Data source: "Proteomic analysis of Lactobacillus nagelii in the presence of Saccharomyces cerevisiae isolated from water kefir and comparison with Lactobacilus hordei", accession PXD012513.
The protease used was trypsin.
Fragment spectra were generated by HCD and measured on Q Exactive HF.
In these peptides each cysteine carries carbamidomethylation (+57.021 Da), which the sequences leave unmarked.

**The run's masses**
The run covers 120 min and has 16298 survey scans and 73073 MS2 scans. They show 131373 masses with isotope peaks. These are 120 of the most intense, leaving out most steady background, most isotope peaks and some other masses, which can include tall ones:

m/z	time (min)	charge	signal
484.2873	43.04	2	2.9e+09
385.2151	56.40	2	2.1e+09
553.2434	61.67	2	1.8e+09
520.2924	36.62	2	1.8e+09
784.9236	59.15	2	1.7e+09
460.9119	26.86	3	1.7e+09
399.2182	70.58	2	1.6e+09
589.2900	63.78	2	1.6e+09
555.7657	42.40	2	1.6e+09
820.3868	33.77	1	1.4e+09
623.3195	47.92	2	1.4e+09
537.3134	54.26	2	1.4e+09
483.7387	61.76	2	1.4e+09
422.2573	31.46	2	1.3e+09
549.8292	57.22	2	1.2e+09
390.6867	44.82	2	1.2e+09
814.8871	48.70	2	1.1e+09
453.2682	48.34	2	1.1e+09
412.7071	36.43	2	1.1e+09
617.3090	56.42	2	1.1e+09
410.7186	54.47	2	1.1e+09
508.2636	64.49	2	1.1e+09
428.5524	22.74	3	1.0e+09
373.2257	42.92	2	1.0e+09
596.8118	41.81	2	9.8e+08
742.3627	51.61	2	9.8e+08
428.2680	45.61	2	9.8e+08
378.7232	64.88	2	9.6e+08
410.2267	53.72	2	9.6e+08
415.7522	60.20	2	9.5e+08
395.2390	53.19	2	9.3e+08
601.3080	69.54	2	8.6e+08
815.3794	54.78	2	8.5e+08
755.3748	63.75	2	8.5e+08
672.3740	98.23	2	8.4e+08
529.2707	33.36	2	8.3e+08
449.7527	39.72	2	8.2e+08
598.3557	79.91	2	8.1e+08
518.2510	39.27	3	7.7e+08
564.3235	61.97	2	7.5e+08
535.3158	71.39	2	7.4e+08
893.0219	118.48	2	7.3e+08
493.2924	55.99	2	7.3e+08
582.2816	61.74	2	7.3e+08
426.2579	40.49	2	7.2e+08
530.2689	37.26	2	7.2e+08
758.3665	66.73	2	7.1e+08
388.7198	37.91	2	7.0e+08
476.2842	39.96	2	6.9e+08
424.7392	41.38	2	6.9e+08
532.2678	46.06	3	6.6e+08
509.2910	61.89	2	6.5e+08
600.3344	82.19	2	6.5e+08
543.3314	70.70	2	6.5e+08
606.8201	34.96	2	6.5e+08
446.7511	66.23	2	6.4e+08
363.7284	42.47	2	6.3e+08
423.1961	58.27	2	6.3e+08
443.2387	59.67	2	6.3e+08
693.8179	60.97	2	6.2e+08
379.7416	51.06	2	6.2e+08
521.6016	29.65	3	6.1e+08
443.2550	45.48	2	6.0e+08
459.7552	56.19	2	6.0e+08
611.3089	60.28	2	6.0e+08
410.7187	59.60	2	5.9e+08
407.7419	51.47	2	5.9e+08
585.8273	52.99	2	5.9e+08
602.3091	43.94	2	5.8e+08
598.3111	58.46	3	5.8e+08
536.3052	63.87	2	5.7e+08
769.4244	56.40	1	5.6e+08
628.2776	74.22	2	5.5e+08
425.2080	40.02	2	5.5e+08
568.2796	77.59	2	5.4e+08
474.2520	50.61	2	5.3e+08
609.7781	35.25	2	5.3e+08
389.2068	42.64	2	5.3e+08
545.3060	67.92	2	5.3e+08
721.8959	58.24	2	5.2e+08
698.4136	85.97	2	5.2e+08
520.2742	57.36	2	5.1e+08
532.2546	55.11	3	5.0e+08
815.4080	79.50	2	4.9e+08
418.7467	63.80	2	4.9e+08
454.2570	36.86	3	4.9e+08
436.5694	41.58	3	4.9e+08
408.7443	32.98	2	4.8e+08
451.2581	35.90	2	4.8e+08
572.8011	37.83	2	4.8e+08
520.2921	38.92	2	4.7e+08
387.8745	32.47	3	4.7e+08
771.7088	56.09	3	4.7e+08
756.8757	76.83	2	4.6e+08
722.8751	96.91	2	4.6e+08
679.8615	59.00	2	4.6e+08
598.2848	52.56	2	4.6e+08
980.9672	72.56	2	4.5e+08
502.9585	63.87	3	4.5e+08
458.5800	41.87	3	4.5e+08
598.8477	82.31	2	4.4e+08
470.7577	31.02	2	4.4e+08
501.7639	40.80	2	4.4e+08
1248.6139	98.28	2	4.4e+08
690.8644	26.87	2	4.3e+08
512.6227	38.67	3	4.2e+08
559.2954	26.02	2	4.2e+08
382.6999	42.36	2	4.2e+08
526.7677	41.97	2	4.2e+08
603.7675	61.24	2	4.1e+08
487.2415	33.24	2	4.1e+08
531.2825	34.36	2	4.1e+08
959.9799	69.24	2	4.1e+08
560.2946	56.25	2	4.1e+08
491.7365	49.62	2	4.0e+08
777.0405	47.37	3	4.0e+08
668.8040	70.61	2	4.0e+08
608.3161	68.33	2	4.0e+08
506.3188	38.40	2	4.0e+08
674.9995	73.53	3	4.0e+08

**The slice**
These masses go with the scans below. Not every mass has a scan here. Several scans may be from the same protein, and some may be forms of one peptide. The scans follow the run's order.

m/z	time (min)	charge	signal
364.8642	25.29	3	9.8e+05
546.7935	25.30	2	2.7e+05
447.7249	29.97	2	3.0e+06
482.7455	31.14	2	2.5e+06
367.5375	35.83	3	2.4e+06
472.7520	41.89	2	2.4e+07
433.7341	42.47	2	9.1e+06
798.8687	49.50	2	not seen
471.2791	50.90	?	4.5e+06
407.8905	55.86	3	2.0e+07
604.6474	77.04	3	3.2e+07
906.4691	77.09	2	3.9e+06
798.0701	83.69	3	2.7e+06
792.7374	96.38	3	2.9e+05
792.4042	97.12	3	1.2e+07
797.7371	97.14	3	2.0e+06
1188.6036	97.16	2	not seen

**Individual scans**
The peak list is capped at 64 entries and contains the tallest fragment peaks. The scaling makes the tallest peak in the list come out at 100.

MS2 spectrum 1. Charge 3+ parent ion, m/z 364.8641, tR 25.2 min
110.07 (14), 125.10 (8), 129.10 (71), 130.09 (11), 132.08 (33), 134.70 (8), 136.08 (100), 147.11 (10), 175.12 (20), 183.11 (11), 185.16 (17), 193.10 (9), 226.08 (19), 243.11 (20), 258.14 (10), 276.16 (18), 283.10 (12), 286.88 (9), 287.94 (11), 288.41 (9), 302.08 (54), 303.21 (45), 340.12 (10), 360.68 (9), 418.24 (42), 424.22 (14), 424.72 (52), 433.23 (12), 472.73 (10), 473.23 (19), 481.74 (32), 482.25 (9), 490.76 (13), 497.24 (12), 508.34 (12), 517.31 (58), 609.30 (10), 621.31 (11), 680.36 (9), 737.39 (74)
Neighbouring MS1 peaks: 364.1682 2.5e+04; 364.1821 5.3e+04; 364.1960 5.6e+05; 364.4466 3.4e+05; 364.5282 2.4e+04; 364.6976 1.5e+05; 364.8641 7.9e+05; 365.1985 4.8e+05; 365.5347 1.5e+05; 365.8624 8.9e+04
Top hit: LNQGYVDRK
Conf.: 99%
Identified fragments:
mz,ion
147.11,y1
303.21,y2
418.24,y3
517.31,y4
680.36,y5
737.39,y6
433.23,y7++
129.10,y1-H2O
130.09,y1-NH3
424.22,y7-H2O++
424.72,y7-NH3++
481.74,y8-NH3++
243.11,NQ internal
136.08,Y immonium

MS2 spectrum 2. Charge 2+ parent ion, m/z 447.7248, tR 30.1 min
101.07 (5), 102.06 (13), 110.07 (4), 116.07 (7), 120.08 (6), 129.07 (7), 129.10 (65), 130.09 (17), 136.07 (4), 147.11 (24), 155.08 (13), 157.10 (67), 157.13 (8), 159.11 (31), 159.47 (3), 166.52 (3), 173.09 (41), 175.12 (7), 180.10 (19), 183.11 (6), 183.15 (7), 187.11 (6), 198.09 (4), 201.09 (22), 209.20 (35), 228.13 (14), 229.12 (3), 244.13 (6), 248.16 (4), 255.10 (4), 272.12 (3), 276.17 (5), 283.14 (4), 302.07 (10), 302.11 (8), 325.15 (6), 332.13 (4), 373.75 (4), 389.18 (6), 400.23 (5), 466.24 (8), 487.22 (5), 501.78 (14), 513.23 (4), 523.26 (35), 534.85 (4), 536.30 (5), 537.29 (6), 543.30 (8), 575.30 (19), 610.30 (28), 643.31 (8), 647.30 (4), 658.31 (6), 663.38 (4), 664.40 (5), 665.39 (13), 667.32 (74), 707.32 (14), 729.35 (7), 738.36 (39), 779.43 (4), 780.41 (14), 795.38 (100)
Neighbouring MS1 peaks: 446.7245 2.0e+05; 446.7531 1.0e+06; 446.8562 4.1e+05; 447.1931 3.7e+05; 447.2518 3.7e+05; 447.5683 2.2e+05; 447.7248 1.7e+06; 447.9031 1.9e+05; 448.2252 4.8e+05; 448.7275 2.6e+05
Top hit: no peptide assigned

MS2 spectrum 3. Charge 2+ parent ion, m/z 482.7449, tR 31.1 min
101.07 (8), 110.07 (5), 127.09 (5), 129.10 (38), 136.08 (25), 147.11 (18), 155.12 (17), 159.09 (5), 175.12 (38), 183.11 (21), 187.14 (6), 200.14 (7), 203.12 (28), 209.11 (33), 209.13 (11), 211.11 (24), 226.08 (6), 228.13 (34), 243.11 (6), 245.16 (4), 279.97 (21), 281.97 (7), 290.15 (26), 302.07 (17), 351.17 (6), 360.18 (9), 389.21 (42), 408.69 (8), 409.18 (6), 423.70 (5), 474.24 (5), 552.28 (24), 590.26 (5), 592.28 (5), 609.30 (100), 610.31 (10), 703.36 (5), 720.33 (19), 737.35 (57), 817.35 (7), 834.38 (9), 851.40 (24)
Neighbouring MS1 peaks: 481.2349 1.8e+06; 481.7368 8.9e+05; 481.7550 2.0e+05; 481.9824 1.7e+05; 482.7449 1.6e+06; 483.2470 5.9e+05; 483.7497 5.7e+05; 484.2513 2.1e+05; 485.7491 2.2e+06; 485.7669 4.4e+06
Compared with scan 1, the neutral mass is about 128.10 Da lighter. Shifted by that mass: that scan's y2 to 175.12 (y1 here), y3 to 290.15 (y2 here), y4 to 389.21 (y3 here), y5 to 552.28 (y4 here), y6 to 609.30 (y5 here).
Top hit: LNQGYVDR
Conf.: 99%
Identified fragments:
mz,ion
175.12,y1
290.15,y2
389.21,y3
552.28,y4
609.30,y5
737.35,y6
851.40,y7
228.13,b2
720.33,y6-NH3
360.18,y6-H2O++
834.38,y7-NH3
211.11,b2-NH3
200.14,a2
243.11,NQ internal
101.07,Q immonium
136.08,Y immonium

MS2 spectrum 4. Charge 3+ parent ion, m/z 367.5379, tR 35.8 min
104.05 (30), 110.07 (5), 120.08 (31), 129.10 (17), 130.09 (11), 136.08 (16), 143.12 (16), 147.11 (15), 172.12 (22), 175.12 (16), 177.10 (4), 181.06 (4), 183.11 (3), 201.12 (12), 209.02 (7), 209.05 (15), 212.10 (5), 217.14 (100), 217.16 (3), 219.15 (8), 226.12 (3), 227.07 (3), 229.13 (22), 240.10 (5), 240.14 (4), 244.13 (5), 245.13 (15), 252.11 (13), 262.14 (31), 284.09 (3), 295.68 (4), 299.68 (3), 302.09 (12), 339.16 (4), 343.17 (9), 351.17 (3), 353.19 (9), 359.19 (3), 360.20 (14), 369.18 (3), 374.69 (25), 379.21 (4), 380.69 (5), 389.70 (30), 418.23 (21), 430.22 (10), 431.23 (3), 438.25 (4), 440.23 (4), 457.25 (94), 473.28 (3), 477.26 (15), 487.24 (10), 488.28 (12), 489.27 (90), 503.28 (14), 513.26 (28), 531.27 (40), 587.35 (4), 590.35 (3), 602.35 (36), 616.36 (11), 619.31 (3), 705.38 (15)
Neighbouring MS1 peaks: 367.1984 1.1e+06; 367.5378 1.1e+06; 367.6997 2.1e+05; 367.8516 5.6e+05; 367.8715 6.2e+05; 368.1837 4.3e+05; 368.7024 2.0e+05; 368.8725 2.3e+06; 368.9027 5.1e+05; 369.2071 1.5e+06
Top hit: RMAATIPNAR
Conf.: 99%
Identified fragments:
mz,ion
175.12,y1
360.20,y3
457.25,y4
229.13,y4++
359.19,b3
430.22,b4
531.27,b5
343.17,y3-NH3
440.23,y4-NH3
513.26,b5-H2O
503.28,a5
226.12,AAT-H2O internal
244.13,AAT internal
104.05,M immonium

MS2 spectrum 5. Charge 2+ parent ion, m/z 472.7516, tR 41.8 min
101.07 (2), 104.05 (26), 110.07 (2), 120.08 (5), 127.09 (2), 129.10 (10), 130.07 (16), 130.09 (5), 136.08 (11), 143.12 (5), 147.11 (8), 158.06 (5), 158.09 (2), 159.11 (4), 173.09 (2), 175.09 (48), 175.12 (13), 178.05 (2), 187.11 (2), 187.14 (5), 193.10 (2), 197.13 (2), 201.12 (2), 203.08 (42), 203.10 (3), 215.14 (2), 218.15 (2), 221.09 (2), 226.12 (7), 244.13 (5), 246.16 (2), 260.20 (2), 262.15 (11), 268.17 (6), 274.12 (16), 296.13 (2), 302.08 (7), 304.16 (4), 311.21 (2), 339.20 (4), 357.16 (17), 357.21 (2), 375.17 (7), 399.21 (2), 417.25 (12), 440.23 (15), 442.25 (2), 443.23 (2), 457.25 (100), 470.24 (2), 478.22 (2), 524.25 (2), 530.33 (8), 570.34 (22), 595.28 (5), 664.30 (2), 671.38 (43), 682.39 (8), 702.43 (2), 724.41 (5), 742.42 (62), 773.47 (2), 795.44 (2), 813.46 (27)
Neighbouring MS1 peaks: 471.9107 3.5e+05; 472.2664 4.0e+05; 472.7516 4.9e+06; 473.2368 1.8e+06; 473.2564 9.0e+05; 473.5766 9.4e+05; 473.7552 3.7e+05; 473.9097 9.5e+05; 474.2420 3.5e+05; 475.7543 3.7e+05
Relative to scan 4, this peptide measures about 156.10 Da lighter. The peaks in common include that scan's y1 and y4. Shifted by that mass: that scan's b3 to 203.08 (b2 here), b4 to 274.12 (b3 here), b5 to 375.17 (b4 here).
Top hit: MAATIPNAR
Conf.: 99%
Identified fragments:
mz,ion
175.12,y1
246.16,y2
457.25,y4
570.34,y5
671.38,y6
742.42,y7
813.46,y8
203.08,b2
274.12,b3
375.17,b4
158.09,y1-NH3
440.23,y4-NH3
724.41,y7-H2O
795.44,y8-H2O
357.16,b4-H2O
470.24,b5-H2O
175.09,a2
173.09,AT internal
187.14,TI-CO internal
197.13,TI-H2O internal
215.14,TI internal
226.12,AAT-H2O internal
244.13,AAT internal
104.05,M immonium

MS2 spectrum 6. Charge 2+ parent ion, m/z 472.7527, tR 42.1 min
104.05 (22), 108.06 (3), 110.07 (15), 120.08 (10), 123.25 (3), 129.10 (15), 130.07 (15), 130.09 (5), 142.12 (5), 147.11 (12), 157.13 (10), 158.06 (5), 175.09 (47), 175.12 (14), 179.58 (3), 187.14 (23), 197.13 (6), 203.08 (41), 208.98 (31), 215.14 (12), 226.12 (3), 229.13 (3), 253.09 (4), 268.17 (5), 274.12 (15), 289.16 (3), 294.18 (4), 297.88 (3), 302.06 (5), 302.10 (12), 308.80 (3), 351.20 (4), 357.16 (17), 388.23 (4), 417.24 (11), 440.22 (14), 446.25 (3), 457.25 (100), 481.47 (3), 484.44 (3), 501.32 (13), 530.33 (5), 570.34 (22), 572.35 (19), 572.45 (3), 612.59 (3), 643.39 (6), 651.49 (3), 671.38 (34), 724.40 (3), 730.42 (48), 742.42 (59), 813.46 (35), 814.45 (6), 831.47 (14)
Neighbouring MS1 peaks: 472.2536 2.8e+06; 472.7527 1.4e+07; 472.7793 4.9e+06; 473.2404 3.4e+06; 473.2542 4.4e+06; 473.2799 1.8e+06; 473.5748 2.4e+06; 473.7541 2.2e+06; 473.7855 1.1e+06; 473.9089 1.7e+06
Same precursor as scan 5 and at about the same time. The peaks in common include that scan's b2, b3, y1, y4, y5, y6, y7 and y8.
Top hit: MAATIPNAR
Conf.: 99%
Identified fragments:
mz,ion
175.12,y1
457.25,y4
229.13,y4++
570.34,y5
671.38,y6
742.42,y7
813.46,y8
203.08,b2
274.12,b3
440.22,y4-NH3
357.16,b4-H2O
175.09,a2
187.14,TI-CO internal
197.13,TI-H2O internal
215.14,TI internal
104.05,M immonium

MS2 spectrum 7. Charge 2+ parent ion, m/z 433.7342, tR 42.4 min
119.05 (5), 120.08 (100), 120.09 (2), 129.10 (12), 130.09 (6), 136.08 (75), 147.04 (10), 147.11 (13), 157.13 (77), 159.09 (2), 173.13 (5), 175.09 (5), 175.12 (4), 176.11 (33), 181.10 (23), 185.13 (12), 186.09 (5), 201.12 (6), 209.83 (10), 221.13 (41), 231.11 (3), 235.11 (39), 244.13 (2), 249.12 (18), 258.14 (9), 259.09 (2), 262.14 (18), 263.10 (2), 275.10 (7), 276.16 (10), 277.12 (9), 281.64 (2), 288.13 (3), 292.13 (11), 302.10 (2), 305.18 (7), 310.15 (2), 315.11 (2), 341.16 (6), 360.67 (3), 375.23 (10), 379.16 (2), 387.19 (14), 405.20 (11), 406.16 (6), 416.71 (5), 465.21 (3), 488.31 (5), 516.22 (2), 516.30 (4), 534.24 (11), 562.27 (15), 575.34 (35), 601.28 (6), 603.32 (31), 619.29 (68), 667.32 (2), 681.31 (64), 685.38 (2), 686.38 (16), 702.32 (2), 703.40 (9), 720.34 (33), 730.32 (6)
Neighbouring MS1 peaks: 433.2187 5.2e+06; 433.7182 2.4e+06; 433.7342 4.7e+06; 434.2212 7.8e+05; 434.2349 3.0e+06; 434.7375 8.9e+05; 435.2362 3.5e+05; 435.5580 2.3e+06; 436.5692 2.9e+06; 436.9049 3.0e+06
Top hit: YQSLIDK
Conf.: 99%
Identified fragments:
mz,ion
147.11,y1
262.14,y2
375.23,y3
488.31,y4
575.34,y5
703.40,y6
292.13,b2
379.16,b3
129.10,y1-H2O
130.09,y1-NH3
244.13,y2-H2O
685.38,y6-H2O
686.38,y6-NH3
275.10,b2-NH3
136.08,Y immonium

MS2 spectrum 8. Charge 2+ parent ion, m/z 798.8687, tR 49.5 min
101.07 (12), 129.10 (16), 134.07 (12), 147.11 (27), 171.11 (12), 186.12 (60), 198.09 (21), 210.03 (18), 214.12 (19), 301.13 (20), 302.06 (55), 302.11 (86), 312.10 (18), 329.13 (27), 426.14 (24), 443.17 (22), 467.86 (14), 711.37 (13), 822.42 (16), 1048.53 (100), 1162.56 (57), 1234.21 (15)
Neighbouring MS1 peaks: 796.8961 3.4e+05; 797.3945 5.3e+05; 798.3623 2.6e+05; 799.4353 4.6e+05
Top hit: no confident match

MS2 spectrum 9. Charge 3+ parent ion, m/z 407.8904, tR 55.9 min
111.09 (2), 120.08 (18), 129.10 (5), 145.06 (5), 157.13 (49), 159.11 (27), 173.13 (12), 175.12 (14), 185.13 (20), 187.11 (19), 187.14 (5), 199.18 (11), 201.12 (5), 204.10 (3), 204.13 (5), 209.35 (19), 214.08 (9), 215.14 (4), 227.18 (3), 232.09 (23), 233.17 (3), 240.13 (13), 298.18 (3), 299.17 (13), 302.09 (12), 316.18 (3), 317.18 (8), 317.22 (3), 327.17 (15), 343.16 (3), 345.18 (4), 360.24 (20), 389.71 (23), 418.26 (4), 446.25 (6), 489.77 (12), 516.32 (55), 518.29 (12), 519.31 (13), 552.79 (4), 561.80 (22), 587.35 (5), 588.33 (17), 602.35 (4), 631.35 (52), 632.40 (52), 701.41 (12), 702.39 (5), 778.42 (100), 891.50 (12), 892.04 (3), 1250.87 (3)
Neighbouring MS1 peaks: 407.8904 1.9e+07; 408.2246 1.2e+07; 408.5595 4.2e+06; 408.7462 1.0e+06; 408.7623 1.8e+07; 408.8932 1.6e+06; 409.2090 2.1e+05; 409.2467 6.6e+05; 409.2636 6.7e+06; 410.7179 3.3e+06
Top hit: KDYILKNGDR
Conf.: 45%
Identified fragments:
mz,ion
175.12,y1
702.39,y6
489.77,y8++
204.10,b3++
317.18,b5++

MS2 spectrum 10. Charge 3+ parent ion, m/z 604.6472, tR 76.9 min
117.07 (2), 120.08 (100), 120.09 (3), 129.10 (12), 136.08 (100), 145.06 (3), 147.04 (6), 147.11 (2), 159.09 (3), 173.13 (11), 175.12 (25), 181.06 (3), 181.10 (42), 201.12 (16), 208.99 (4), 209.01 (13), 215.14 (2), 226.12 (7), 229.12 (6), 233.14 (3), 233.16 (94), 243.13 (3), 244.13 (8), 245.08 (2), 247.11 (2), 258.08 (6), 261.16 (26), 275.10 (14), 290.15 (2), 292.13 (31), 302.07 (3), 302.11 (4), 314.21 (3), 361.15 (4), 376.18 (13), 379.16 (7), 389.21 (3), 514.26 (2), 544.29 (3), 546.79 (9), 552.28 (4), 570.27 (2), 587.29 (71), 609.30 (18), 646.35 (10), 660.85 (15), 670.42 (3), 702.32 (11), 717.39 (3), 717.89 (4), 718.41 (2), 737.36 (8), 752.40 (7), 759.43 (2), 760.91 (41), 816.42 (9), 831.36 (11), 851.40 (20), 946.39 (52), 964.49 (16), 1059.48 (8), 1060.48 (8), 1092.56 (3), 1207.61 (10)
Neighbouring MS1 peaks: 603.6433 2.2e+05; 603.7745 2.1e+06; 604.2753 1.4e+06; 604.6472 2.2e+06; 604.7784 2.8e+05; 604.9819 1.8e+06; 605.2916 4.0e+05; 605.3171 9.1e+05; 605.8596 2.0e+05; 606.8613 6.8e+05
Relative to scan 3, this peptide measures about 847.44 Da heavier. The peaks in common include scan 3's y1, y2, y3, y4, y5, y6 and y7.
Top hit: YQSLIDKLNQGYVDR
Conf.: 99%
Identified fragments:
mz,ion
175.12,y1
290.15,y2
389.21,y3
552.28,y4
609.30,y5
737.36,y6
851.40,y7
964.49,y8
1092.56,y9
546.79,y9++
1207.61,y10
660.85,y11++
717.39,y12++
760.91,y13++
292.13,b2
379.16,b3
752.40,y13-NH3++
816.42,y14-NH3++
275.10,b2-NH3
361.15,b3-H2O
314.21,SLI internal
136.08,Y immonium
717.89,y12++ isotope
Apparently also in the isolation window: FLDEDPWER/2 at m/z 603.77, with b2 261.16, b3 376.18, y4 587.29, y5 702.32, y6 831.36, y7 946.39, y8 1059.48

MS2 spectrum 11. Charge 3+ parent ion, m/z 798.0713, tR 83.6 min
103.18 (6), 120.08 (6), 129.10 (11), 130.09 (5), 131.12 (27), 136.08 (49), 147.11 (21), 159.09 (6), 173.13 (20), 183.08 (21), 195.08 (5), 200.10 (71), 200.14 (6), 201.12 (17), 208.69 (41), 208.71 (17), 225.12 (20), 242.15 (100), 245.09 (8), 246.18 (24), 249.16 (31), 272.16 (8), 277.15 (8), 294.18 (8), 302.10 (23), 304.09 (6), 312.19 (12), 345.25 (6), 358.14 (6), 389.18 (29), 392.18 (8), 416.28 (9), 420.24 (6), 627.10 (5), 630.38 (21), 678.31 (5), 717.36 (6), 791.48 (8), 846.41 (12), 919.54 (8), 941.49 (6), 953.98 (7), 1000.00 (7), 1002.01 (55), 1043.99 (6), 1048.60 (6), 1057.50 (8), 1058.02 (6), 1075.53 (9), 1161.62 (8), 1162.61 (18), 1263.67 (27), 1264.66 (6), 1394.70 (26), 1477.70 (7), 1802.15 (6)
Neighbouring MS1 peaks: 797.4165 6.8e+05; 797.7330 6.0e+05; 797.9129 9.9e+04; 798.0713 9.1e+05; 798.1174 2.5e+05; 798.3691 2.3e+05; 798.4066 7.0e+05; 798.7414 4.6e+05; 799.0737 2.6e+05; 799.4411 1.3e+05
Top hit: LQM[Oxidation]PTLITYGEHETMPLTTAK as its M+1 isotope
Conf.: 90%
Identified fragments:
mz,ion
147.11,y1
420.24,y4
630.38,y6
1477.70,y13
846.41,y15++
1002.01,y18++
1075.53,y19++
242.15,b2
389.18,b3
129.10,y1-H2O
130.09,y1-NH3
200.14,y2-H2O
201.12,y2-NH3
225.12,b2-NH3
294.18,PTL-H2O internal
312.19,PTL internal
136.08,Y immonium

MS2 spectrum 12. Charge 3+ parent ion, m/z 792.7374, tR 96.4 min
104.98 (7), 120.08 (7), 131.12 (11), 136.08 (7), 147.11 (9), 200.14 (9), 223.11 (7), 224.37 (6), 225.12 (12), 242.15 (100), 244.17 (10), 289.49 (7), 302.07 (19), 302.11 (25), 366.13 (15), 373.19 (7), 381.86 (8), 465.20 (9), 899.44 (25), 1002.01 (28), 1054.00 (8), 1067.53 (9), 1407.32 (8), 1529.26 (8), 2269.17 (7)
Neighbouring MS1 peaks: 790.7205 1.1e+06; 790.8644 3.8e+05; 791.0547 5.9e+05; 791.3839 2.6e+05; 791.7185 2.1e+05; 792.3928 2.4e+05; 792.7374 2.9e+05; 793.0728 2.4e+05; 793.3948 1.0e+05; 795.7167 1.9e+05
Top hit: LQMPTLITYGEHETMPLTTAK as its M+1 isotope
Conf.: 60%
Identified fragments:
mz,ion
147.11,y1
1002.01,y18++
1067.53,y19++
242.15,b2
373.19,b3
200.14,y2-H2O
225.12,b2-NH3
136.08,Y immonium

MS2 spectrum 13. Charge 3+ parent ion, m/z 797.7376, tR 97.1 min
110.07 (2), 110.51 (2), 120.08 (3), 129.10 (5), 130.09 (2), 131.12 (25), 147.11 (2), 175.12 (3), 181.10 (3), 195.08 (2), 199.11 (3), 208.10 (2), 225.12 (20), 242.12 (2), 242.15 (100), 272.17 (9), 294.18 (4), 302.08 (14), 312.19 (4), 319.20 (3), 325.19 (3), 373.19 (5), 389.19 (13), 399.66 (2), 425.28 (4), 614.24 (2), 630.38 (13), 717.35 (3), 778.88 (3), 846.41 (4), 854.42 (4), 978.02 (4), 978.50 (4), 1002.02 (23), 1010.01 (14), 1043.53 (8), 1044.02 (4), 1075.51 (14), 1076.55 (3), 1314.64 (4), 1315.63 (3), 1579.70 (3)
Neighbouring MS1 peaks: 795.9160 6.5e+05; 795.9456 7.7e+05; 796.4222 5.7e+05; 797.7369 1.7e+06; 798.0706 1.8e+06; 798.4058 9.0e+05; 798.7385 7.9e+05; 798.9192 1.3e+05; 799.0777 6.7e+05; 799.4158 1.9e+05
Top hit: LQM[Oxidation]PTLITYGEHETMPLTTAK
Conf.: 65%
Lower-ranked matches: LQMPTLITYGEHETM[Oxidation]PLTTAK (25%)
Identified fragments, assuming the first:
mz,ion
147.11,y1
319.20,y3
630.38,y6
1314.64,y12
846.41,y15++
1002.02,y18++
1075.51,y19++
717.35,y19+++
242.15,b2
389.19,b3
129.10,y1-H2O
130.09,y1-NH3
1043.53,y19-CH4SO++
225.12,b2-NH3
325.19,b3-CH4SO
181.10,PT-H2O internal
199.11,PT internal
294.18,PTL-H2O internal
312.19,PTL internal
425.28,PTLI internal
110.07,H immonium

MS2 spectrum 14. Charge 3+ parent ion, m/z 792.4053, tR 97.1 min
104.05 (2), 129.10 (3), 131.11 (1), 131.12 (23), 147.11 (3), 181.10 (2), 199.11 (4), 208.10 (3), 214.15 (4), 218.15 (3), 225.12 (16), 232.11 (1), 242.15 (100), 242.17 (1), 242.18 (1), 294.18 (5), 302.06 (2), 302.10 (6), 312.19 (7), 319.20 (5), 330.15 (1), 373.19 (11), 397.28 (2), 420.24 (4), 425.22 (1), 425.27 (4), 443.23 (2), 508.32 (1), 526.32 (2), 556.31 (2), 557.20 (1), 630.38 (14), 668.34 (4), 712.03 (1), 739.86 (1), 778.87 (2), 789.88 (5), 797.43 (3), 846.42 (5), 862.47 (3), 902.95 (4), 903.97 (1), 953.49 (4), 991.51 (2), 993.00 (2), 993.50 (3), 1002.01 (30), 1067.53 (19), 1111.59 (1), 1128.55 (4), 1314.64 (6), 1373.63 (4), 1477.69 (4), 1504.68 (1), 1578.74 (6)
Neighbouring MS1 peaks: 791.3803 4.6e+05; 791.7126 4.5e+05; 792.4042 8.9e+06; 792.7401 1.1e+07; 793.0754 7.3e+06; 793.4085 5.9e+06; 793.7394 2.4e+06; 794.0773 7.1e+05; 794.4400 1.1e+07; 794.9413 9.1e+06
Top hit: LQMPTLITYGEHETMPLTTAK
Conf.: 99%
Identified fragments:
mz,ion
147.11,y1
218.15,y2
319.20,y3
420.24,y4
630.38,y6
862.47,y8
991.51,y9
1128.55,y10
1314.64,y12
1477.69,y13
1578.74,y14
789.88,y14++
846.42,y15++
902.95,y16++
953.49,y17++
1002.01,y18++
668.34,y18+++
1067.53,y19++
242.15,b2
373.19,b3
129.10,y1-H2O
993.00,y18-H2O++
993.50,y18-NH3++
225.12,b2-NH3
214.15,a2
181.10,PT-H2O internal
199.11,PT internal
294.18,PTL-H2O internal
312.19,PTL internal
330.15,MPT internal
425.27,PTLI internal
443.23,MPTL internal
526.32,PTLIT internal
104.05,M immonium

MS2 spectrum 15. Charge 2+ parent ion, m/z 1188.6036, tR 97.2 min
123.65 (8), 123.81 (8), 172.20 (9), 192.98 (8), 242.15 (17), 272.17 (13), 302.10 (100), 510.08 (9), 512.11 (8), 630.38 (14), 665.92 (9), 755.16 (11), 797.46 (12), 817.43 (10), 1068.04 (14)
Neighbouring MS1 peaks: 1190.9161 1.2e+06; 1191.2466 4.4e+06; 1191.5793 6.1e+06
Top hit: LQMPTLITYGEHETMPLTTAK as its M+1 isotope
Conf.: 60%
Identified fragments:
mz,ion
630.38,y6
242.15,b2
797.46,b7

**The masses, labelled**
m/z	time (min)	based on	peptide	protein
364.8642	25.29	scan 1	LNQGYVDRK	Proline iminopeptidase (A0A3Q8CXV6)
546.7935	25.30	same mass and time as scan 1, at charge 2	LNQGYVDRK	Proline iminopeptidase (A0A3Q8CXV6)
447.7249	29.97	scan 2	unassigned	-
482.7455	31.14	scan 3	LNQGYVDR	Proline iminopeptidase (A0A3Q8CXV6)
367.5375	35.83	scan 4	RMAATIPNAR	Proline iminopeptidase (A0A3Q8CXV6)
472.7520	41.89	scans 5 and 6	MAATIPNAR	Proline iminopeptidase (A0A3Q8CXV6)
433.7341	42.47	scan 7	YQSLIDK	Proline iminopeptidase (A0A3Q8CXV6)
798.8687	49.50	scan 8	unassigned	-
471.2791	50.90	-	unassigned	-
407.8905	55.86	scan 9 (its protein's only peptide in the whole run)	KDYILKNGDR (only a guess)	DUN1, if the peptide is right (rests on one peptide)
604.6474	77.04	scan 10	YQSLIDKLNQGYVDR	Proline iminopeptidase (A0A3Q8CXV6)
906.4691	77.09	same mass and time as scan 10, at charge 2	YQSLIDKLNQGYVDR	Proline iminopeptidase (A0A3Q8CXV6)
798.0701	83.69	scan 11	LQM[Oxidation]PTLITYGEHETMPLTTAK as its M+1 isotope	Proline iminopeptidase (A0A3Q8CXV6)
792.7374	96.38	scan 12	LQMPTLITYGEHETMPLTTAK as its M+1 isotope (uncertain)	Proline iminopeptidase (A0A3Q8CXV6), if the peptide is right
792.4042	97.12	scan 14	LQMPTLITYGEHETMPLTTAK	Proline iminopeptidase (A0A3Q8CXV6)
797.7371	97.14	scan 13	LQM[Oxidation]PTLITYGEHETMPLTTAK (site uncertain)	Proline iminopeptidase (A0A3Q8CXV6)
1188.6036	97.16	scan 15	LQMPTLITYGEHETMPLTTAK as its M+1 isotope (uncertain)	Proline iminopeptidase (A0A3Q8CXV6), if the peptide is right

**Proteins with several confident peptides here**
- Scans 1, 3, 4, 5, 6, 7, 10, 11, 13 and 14: 7 peptides of Proline iminopeptidase (BSQ49_01000, A0A3Q8CXV6, Liquorilactobacillus hordei). These scans cover residues 175-190 and 234-264 of its 304 residues. Scans 12 and 15 may belong here too.